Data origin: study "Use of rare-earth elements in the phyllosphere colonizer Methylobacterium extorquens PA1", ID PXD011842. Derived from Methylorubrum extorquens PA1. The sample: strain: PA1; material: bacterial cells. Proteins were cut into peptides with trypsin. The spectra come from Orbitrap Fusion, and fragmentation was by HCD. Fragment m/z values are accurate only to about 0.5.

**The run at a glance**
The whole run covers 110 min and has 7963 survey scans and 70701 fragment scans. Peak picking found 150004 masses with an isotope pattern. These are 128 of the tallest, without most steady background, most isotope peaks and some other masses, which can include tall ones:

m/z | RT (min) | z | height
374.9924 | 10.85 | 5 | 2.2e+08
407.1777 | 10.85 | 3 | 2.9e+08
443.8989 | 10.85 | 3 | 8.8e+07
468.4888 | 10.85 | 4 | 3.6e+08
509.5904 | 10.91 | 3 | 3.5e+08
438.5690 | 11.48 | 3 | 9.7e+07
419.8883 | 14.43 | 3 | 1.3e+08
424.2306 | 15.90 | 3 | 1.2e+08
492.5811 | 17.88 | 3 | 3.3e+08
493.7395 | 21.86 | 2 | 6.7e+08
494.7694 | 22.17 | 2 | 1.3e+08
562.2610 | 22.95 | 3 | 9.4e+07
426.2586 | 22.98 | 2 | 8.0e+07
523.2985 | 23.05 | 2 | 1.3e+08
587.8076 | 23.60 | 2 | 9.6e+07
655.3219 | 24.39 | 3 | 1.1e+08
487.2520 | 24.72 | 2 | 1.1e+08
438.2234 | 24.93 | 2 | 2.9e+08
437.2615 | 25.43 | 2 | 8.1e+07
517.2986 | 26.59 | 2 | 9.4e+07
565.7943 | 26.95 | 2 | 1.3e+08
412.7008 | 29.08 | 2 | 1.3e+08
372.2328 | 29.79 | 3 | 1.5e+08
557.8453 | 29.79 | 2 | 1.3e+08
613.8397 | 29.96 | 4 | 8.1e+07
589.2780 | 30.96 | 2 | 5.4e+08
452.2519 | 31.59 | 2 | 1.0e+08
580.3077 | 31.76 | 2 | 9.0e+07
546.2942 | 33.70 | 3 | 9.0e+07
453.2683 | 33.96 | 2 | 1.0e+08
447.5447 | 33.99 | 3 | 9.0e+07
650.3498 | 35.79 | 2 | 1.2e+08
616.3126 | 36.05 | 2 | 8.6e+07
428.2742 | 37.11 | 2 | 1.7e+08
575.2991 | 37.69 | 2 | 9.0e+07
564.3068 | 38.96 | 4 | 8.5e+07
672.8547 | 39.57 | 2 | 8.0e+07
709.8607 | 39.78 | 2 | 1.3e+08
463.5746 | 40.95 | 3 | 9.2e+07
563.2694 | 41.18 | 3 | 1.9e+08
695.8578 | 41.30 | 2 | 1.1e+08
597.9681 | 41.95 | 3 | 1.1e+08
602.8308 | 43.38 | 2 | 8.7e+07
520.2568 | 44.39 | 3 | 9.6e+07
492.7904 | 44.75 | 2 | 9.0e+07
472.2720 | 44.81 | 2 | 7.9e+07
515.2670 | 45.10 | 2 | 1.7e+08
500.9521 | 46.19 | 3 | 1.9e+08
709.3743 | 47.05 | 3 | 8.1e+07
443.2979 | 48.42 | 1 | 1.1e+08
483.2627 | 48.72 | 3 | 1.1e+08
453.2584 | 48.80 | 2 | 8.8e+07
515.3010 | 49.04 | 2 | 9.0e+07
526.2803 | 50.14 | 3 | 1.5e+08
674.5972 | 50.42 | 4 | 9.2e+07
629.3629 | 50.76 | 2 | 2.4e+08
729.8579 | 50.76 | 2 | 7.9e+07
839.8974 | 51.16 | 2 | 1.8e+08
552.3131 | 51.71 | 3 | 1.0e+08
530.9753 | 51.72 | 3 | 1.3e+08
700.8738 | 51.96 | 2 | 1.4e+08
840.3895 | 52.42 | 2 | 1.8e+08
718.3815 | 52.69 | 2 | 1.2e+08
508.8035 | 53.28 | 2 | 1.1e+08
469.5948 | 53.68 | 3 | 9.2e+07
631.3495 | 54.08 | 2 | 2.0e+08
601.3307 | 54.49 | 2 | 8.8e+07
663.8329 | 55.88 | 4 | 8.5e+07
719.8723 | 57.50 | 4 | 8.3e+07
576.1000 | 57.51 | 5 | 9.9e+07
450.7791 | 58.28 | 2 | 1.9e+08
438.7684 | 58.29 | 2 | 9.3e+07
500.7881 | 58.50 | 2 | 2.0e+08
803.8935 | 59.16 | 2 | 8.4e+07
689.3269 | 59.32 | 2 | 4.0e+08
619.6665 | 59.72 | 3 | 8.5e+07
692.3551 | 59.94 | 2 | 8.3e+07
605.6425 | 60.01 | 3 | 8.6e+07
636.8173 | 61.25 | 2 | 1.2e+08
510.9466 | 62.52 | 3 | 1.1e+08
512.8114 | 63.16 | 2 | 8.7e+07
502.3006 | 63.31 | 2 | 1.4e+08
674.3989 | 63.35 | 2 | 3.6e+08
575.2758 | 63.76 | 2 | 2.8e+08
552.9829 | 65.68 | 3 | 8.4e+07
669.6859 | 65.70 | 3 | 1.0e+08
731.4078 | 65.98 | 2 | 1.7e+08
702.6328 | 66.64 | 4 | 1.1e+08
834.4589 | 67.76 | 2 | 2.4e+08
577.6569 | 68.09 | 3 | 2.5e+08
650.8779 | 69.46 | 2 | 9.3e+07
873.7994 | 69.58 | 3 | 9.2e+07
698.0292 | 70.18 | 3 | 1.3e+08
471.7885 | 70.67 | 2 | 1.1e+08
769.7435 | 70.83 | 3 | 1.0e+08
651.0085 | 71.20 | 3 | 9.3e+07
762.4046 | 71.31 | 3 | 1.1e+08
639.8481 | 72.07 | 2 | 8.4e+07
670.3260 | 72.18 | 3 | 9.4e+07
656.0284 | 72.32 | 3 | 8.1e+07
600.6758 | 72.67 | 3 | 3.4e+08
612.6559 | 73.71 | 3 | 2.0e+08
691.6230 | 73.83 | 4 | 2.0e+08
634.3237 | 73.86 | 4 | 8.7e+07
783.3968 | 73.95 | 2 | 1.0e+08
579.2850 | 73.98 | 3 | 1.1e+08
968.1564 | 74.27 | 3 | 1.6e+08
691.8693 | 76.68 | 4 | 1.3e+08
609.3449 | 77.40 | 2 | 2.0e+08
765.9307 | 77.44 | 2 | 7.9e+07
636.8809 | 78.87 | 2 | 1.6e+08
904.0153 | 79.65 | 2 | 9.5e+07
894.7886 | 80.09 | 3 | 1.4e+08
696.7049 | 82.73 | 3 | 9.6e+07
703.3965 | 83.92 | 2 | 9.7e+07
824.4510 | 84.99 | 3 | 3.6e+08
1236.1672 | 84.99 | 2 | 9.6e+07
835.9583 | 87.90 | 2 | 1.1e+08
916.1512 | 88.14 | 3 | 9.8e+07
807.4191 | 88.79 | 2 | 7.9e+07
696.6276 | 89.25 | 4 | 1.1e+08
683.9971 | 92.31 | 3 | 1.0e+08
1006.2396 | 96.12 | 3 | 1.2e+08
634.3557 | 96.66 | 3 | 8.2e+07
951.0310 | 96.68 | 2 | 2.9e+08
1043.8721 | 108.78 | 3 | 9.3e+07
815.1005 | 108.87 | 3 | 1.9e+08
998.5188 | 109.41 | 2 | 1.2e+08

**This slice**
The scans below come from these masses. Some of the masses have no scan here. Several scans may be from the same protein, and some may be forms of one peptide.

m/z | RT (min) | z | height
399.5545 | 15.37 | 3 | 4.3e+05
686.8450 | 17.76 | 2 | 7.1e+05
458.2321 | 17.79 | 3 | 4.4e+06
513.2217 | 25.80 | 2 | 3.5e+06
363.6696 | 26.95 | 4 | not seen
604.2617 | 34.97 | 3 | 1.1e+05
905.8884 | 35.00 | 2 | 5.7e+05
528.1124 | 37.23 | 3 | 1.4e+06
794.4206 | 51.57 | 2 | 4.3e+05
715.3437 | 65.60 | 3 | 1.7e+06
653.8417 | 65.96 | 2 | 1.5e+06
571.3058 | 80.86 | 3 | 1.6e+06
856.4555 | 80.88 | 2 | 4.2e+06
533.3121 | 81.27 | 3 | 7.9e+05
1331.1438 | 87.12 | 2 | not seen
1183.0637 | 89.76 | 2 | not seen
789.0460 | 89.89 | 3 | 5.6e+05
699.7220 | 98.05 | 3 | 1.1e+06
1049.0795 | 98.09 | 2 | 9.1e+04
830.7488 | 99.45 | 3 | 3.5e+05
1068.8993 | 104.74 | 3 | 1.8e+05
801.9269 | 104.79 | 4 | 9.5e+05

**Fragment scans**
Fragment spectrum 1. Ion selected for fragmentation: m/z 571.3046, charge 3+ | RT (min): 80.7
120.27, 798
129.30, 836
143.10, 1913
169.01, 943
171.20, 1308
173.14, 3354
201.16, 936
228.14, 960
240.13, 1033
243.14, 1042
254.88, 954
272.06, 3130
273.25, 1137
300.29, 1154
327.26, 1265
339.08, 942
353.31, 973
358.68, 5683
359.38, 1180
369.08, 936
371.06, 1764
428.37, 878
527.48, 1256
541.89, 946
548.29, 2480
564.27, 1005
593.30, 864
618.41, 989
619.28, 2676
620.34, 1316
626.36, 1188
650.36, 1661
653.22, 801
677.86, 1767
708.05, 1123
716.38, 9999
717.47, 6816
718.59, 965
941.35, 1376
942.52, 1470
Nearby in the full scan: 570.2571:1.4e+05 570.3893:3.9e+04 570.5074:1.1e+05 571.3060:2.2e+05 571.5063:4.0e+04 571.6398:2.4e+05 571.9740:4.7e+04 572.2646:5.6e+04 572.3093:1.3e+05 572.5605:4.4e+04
Likeliest peptide: GLEQVVQLEPAFEPR, firm
Peak annotations:
mz,ion
120.27,imm(F)
143.10,a2
171.20,b2
201.16,y3++
272.06,y2
300.29,b3
358.68,y6++
428.37,b4
527.48,b5
548.29,y4
593.30,y10++
619.28,y5
620.34,y5 M+1
626.36,b6
716.38,y6

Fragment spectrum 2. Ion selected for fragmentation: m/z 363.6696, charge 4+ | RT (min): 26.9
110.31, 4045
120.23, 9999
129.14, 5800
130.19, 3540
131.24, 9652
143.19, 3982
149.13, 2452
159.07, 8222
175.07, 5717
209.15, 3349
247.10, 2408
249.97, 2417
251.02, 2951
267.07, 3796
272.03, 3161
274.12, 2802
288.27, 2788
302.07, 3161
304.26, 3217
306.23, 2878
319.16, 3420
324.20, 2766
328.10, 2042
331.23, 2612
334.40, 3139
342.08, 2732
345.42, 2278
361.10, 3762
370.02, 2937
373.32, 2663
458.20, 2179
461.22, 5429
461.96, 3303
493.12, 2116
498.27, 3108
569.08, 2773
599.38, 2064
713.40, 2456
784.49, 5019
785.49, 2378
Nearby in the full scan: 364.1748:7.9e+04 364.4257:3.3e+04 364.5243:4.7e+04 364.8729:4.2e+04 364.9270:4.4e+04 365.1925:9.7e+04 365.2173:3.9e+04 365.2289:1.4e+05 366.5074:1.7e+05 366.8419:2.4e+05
Likeliest peptide: SAADWHANTHWR, firm
Peak annotations:
mz,ion
175.07,y1
361.10,y2
370.02,b7++ or y8+++
461.22,y7++
498.27,y3
599.38,y4
713.40,y5
784.49,y6
785.49,y6 M+1

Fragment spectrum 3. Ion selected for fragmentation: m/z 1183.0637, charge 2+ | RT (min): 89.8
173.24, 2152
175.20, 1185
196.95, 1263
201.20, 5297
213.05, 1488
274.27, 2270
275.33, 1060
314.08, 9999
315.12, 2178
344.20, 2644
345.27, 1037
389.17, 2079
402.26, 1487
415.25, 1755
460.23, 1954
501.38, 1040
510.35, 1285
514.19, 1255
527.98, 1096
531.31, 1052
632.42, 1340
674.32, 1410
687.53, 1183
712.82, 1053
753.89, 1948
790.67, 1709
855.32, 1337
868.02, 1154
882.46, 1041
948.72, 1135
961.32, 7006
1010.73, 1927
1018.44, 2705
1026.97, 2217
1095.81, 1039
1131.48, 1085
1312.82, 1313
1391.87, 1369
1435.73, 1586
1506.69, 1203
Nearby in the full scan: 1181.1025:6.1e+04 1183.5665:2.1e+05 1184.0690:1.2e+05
Likeliest peptide: TVLMPDMAAGC[+57.0215]SLADSITAADVR, firm
Peak annotations:
mz,ion
173.24,a2
175.20,y1
201.20,b2
274.27,y2
314.08,b3
389.17,y3
460.23,y4
514.19,y5-NH3 or a5
531.31,y5
632.42,y6
753.89,y15++
961.32,y19++
1018.44,y10
1131.48,y11
1435.73,y14
1506.69,y15

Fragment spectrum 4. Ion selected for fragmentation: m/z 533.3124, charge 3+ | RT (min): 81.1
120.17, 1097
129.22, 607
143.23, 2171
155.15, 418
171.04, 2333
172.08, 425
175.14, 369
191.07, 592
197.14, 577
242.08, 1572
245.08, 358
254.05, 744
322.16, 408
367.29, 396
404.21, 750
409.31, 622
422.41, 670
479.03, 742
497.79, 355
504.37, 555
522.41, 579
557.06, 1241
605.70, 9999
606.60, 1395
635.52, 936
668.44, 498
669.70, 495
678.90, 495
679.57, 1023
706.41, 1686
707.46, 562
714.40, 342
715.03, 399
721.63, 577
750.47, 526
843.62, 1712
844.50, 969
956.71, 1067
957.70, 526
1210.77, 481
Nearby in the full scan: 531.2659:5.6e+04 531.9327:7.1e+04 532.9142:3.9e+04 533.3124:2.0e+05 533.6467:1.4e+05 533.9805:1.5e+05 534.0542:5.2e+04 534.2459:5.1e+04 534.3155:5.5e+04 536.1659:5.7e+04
Likeliest peptide: VAAFPGVLHAILYAR, firm
Peak annotations:
mz,ion
120.17,imm(F)
143.23,a2
171.04,b2
175.14,y1
242.08,b3
404.21,y11+++
409.31,y3
422.41,y7++
479.03,y8++
504.37,y4-H2O
522.41,y4
557.06,y10++
605.70,y11++
635.52,y5
678.90,y12++
706.41,y6
707.46,y6 M+1
714.40,y13++
843.62,y7
844.50,y7 M+1
956.71,y8
957.70,y8 M+1

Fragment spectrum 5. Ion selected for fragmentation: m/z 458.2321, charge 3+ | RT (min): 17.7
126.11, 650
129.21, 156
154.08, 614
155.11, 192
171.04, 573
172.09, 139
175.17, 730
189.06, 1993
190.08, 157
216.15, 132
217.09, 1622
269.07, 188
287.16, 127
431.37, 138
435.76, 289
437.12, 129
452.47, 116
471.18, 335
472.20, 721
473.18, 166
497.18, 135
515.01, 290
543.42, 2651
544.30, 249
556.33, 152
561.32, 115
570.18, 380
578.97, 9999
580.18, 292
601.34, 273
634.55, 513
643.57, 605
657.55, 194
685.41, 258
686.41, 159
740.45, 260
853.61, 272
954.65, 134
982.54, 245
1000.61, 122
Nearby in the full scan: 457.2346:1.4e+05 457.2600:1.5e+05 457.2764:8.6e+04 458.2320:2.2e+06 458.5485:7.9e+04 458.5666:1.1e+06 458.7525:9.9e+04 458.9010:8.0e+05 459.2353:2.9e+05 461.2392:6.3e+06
Likeliest peptide: SEAGSALREPAER, firm
Peak annotations:
mz,ion
175.17,y1
189.06,a2
217.09,b2
435.76,y7++
471.18,y8++
472.20,y4
473.18,y4 M+1
515.01,y9++
543.42,y10++
578.97,y11++
601.34,y5
634.55,y12-H2O++
643.57,y12++
740.45,y6-NH3

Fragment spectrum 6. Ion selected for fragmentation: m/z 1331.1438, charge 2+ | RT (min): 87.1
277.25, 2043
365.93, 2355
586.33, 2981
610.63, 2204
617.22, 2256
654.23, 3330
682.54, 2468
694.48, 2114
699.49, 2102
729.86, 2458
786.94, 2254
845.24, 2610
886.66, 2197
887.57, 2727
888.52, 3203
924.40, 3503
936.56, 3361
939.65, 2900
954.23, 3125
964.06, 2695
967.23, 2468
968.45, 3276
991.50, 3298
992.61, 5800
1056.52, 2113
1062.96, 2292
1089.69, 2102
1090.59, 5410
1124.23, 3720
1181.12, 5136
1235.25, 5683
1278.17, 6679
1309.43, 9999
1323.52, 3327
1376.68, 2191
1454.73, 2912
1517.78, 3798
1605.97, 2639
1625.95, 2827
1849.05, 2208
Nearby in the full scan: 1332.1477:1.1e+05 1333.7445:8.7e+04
Likeliest peptide: DADGKVIDGNAETGVEVPDVWTFAR, good
Peak annotations:
mz,ion
586.33,b6
682.54,b7-NH3
699.49,b7
729.86,y13-H2O++
924.40,y17++
967.23,b10-H2O
968.45,b10-NH3
991.50,y8
1056.52,b11
1090.59,y9
1605.97,y14

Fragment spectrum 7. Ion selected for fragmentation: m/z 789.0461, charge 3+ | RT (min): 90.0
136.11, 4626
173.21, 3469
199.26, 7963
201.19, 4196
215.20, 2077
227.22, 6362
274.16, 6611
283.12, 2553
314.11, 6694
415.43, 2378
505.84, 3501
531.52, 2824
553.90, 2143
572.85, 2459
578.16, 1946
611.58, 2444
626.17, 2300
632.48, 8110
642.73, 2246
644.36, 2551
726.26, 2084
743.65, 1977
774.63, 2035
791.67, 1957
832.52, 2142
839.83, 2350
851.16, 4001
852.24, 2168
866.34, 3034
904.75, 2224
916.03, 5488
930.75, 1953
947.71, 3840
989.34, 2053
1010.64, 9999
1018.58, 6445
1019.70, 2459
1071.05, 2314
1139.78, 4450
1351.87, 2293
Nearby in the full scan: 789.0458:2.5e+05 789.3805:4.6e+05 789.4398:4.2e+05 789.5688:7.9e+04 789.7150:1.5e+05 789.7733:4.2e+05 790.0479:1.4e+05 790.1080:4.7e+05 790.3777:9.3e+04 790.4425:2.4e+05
Same neutral mass as scan 3, at another charge and at about the same time. The peaks in common include scan 3's b2, b3, y2, y5, y6 and y10.
Likeliest peptide: TVLMPDMAAGC[+57.0215]SLADSITAADVR, good
Peak annotations:
mz,ion
173.21,a2
201.19,b2
274.16,y2
314.11,b3
531.52,y5
632.48,y6
832.52,y8
947.71,y9
989.34,b20++
1018.58,y10
1019.70,y10 M+1

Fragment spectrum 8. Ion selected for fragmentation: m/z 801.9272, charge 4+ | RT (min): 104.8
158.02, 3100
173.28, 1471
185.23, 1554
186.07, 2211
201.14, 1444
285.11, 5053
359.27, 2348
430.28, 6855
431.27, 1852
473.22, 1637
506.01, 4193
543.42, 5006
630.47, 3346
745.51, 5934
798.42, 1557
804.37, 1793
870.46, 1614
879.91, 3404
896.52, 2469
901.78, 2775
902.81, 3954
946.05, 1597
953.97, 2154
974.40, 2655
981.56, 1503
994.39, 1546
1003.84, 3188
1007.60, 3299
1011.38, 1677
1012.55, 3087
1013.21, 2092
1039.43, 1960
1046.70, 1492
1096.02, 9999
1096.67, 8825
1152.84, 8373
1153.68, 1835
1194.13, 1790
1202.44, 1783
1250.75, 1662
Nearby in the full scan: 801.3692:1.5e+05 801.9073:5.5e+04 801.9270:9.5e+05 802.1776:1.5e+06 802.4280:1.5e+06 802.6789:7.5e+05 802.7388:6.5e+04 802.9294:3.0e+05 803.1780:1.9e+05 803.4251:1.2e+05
Likeliest peptide: NAVVLAHNYQAPEIFHTVADIVGDSLALAR, firm
Peak annotations:
mz,ion
158.02,a2
186.07,b2
285.11,b3
359.27,y3
430.28,y4
431.27,y4 M+1
543.42,y5
630.47,y6
745.51,y7
879.91,y24+++
953.97,b17++
974.40,y27+++
1007.60,y28+++
1012.55,y19++
1096.02,b20++
1152.84,b21++
1202.44,b22++
1250.75,y23++

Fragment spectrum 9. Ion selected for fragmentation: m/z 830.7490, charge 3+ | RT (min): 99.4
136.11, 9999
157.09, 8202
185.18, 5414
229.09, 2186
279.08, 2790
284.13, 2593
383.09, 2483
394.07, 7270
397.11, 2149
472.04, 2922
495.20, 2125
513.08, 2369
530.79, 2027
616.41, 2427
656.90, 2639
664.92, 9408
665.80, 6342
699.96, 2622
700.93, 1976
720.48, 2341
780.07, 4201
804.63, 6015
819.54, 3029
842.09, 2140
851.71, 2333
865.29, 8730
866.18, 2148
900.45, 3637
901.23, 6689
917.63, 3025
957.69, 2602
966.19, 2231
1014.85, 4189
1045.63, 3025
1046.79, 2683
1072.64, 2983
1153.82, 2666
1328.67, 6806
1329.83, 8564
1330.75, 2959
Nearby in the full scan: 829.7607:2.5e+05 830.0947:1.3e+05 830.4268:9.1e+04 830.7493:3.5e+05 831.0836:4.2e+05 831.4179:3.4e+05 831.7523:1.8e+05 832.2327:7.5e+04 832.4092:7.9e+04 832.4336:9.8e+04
Likeliest peptide: ALYDDLAGLTEPWQLSEHYLR, firm
Peak annotations:
mz,ion
136.11,imm(Y)
157.09,a2 or y1-H2O
185.18,b2
616.41,y9++
664.92,y10++
720.48,y11-H2O++
780.07,y12++
804.63,y6
819.54,b8
865.29,y14++
900.45,y15++
917.63,y7
1014.85,y17++
1045.63,y8
1153.82,y19++
1328.67,y10

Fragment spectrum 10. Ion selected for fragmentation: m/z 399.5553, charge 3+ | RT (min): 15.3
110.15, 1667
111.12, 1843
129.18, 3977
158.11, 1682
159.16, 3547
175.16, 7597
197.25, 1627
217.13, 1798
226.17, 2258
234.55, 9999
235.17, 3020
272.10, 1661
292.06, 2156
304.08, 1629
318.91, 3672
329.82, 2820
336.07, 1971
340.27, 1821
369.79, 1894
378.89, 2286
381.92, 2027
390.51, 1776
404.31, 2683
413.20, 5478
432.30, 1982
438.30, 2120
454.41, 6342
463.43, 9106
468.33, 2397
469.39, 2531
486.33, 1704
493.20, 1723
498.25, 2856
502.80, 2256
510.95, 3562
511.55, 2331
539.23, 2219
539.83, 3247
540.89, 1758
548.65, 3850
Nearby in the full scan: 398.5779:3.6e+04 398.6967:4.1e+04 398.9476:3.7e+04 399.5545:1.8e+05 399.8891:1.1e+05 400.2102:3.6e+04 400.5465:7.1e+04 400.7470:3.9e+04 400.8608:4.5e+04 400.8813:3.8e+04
Likeliest peptide: TGLTGIADHRR, firm
Peak annotations:
mz,ion
110.15,imm(H)
158.11,y1-NH3
159.16,b2
175.16,y1
272.10,b3 or b6++
413.20,y7++
463.43,y8++
468.33,y3
548.65,y10++

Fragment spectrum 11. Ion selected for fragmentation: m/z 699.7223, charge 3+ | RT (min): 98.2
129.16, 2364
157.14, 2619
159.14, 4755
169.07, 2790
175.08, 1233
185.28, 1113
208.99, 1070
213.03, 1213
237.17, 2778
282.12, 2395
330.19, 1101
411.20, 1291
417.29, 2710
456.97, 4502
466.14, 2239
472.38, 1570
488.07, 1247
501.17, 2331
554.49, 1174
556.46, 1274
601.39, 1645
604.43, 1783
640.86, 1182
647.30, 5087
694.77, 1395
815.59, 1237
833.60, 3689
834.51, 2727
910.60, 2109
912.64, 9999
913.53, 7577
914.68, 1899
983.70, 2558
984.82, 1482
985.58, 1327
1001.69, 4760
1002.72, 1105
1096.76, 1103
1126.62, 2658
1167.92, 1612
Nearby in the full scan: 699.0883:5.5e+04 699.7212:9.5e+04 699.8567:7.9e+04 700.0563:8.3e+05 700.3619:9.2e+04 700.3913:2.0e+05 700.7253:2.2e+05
Likeliest peptide: HVPAIEWPALAPDVEAILR, firm
Peak annotations:
mz,ion
157.14,y1-H2O
159.14,imm(W)
175.08,y1
237.17,b2
417.29,b7++
456.97,y8++
466.14,b8++
472.38,y4
601.39,y5
647.30,b6
815.59,y7
833.60,b7
912.64,y8
983.70,y9
984.82,y9 M+1
1001.69,b9
1002.72,b9 M+1
1096.76,y10
1167.92,y11

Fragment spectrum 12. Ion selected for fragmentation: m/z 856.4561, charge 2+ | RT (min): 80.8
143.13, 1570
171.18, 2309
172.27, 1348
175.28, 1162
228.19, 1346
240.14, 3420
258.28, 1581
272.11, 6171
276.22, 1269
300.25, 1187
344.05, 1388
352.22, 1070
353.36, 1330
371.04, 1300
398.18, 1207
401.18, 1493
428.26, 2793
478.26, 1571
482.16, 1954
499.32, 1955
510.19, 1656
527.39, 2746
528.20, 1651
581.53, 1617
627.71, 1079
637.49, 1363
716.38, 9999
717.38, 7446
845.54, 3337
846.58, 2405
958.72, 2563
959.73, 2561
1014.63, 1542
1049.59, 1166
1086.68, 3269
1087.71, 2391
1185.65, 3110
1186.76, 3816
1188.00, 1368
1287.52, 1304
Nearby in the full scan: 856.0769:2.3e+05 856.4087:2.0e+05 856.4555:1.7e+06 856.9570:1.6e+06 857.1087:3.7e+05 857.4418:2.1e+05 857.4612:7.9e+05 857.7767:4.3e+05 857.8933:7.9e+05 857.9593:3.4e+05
Same neutral mass as scan 1, in a different charge state and at about the same time. Recurring here: scan 1's b2, b3, b4, b5 and y6.
Likeliest peptide: GLEQVVQLEPAFEPR, firm
Peak annotations:
mz,ion
143.13,a2
171.18,b2
175.28,y1
272.11,y2 or a3
300.25,b3
401.18,y3
428.26,b4
499.32,a5
510.19,b5-NH3
527.39,b5
716.38,y6
845.54,y7
958.72,y8
1086.68,y9
1087.71,y9 M+1
1185.65,y10

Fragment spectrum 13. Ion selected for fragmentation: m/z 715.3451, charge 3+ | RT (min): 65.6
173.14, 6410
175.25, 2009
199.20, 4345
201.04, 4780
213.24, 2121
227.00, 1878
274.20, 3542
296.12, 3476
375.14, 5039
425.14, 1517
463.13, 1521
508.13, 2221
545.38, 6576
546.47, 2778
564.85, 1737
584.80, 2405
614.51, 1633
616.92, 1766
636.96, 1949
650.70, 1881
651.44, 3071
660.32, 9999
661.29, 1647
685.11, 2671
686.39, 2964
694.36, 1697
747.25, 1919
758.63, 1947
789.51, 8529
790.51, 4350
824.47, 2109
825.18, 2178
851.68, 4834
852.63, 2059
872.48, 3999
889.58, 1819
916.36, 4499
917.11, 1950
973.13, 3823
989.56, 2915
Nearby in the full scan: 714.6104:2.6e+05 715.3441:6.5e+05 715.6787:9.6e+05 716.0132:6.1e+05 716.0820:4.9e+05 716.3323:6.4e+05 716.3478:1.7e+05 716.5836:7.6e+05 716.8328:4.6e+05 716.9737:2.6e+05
Likeliest peptide: EALETMTHEITVEDGLAER, firm
Peak annotations:
mz,ion
173.14,a2
175.25,y1
201.04,b2
296.12,b3-H2O
375.14,y3
425.14,b4-H2O
545.38,y5
546.47,y5 M+1
660.32,y6
661.29,y6 M+1
685.11,y12++
789.51,y7
790.51,y7 M+1
851.68,y15++
916.36,y16++
989.56,y9

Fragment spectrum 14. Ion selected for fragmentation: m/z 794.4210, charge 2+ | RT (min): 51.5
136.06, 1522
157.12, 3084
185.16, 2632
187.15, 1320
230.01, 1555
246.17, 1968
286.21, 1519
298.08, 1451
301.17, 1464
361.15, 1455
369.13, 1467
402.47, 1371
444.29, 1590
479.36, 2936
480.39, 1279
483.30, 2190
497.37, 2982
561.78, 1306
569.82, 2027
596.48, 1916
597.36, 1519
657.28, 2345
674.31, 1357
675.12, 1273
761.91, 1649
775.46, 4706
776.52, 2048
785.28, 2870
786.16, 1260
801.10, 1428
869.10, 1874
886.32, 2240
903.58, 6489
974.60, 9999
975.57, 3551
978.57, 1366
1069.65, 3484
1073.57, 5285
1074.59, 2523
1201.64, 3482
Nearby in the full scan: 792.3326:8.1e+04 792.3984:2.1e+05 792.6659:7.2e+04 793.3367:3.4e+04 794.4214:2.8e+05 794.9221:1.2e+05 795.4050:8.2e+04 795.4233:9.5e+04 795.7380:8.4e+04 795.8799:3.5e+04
Likeliest peptide: LATTGAVAQTALEDAR, firm
Peak annotations:
mz,ion
157.12,a2
185.16,b2
246.17,y2
286.21,b3
361.15,y3
369.13,b4-H2O
444.29,b5
497.37,b6-H2O
596.48,b7-H2O
674.31,y6
775.46,y7
776.52,y7 M+1
785.28,prec-H2O++
903.58,y8
974.60,y9
975.57,y9 M+1
1073.57,y10
1074.59,y10 M+1
1201.64,y12

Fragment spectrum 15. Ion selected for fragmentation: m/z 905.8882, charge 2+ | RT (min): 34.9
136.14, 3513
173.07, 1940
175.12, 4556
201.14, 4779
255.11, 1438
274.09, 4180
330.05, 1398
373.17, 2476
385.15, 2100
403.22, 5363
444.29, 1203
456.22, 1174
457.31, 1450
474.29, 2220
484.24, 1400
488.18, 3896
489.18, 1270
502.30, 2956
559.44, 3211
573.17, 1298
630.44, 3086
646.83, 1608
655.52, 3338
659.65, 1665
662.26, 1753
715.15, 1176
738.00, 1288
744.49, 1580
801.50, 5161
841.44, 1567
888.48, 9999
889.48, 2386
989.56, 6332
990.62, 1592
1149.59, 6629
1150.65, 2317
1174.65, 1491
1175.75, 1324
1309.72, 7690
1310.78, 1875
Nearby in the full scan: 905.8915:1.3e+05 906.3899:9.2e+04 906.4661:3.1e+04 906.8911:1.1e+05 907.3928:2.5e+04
Likeliest peptide: AESDVC[+57.0215]C[+57.0215]TSGNAADVVR, firm
Peak annotations:
mz,ion
173.07,a2
175.12,y1
201.14,b2
274.09,y2
373.17,y3
385.15,b4-H2O
403.22,b4
474.29,a5
484.24,b5-H2O
488.18,y4
489.18,y4 M+1
502.30,b5
559.44,y5
630.44,y6
655.52,y12++
662.26,b6
744.49,y7
801.50,y8
888.48,y9
889.48,y9 M+1
989.56,y10
990.62,y10 M+1
1149.59,y11
1150.65,y11 M+1
1309.72,y12
1310.78,y12 M+1

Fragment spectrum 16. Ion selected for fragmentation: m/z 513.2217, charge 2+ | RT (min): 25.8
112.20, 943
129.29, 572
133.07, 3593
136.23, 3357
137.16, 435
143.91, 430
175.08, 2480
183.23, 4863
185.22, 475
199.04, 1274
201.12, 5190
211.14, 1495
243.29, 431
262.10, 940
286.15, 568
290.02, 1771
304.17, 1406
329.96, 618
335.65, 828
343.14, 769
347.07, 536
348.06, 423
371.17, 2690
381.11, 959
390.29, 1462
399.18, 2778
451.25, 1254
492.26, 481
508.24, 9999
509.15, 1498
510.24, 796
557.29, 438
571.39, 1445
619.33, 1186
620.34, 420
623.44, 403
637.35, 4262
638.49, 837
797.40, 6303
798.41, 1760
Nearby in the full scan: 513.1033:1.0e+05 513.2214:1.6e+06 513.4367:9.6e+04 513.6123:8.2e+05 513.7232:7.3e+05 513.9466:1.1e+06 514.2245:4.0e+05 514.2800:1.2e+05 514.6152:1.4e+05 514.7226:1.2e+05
Likeliest peptide: EVC[+57.0215]EGFER, firm
Peak annotations:
mz,ion
175.08,y1
201.12,a2
211.14,b2-H2O
286.15,y2-H2O
304.17,y2
371.17,b3-H2O
390.29,y6-H2O++
399.18,y6++
451.25,y3
508.24,y4
509.15,y4 M+1
557.29,b5-H2O
619.33,y5-H2O
637.35,y5
638.49,y5 M+1
797.40,y6
798.41,y6 M+1

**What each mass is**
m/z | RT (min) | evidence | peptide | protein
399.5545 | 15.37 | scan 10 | TGLTGIADHRR | Efflux RND transporter periplasmic adaptor subunit (A0AAX3WBK0)
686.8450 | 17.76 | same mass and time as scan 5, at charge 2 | SEAGSALREPAER | nadA
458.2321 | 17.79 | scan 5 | SEAGSALREPAER | nadA
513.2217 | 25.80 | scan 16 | EVC[+57.0215]EGFER | Tim44 domain-containing protein (A0AAX3WNM7)
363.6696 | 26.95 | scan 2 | SAADWHANTHWR | Glycosyltransferase (A0AAX3WLT2)
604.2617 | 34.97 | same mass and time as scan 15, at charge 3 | AESDVC[+57.0215]C[+57.0215]TSGNAADVVR | nadA
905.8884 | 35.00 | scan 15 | AESDVC[+57.0215]C[+57.0215]TSGNAADVVR | nadA
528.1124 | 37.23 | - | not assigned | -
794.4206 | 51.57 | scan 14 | LATTGAVAQTALEDAR | Efflux RND transporter periplasmic adaptor subunit (A0AAX3WBK0)
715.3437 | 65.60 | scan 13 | EALETMTHEITVEDGLAER | nadA
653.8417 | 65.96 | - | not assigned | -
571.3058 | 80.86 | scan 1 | GLEQVVQLEPAFEPR | Tim44 domain-containing protein (A0AAX3WNM7)
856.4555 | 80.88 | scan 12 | GLEQVVQLEPAFEPR | Tim44 domain-containing protein (A0AAX3WNM7)
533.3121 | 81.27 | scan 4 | VAAFPGVLHAILYAR | Glycosyltransferase (A0AAX3WLT2)
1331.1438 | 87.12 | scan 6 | DADGKVIDGNAETGVEVPDVWTFAR | Tim44 domain-containing protein (A0AAX3WNM7)
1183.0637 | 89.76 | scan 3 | TVLMPDMAAGC[+57.0215]SLADSITAADVR | nadA
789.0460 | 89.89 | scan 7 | TVLMPDMAAGC[+57.0215]SLADSITAADVR | nadA
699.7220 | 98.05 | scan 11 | HVPAIEWPALAPDVEAILR | nadA
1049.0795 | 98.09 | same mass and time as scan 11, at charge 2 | HVPAIEWPALAPDVEAILR | nadA
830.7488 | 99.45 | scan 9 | ALYDDLAGLTEPWQLSEHYLR | Glycosyltransferase (A0AAX3WLT2)
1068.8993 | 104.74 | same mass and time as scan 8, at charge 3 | NAVVLAHNYQAPEIFHTVADIVGDSLALAR | nadA
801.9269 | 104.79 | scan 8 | NAVVLAHNYQAPEIFHTVADIVGDSLALAR | nadA

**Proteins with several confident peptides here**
- Scans 1, 6, 12 and 16: 3 peptides of Tim44 domain-containing protein (KEC54_08980, A0AAX3WNM7, Methylorubrum extorquens). These scans cover residues 94-108, 140-147 and 197-221 of its 239 residues.
- Scans 2, 4 and 9: 3 peptides of Glycosyltransferase (KEC54_08020, A0AAX3WLT2, Methylorubrum extorquens). These scans cover residues 92-112, 409-420 and 539-553 of its 1296 residues.
- Scans 3, 5, 7, 8, 11, 13 and 15: 6 peptides of Quinolinate synthase (nadA, A0AAX3W8X3, Methylorubrum extorquens). These scans cover residues 2-14, 28-46, 52-81, 111-133, 156-172 and 306-324 of its 347 residues.
- Scans 10 and 14: 2 peptides of Efflux RND transporter periplasmic adaptor subunit (KEC54_15855, A0AAX3WBK0, Methylorubrum extorquens). These scans cover residues 271-281 and 366-381 of its 576 residues.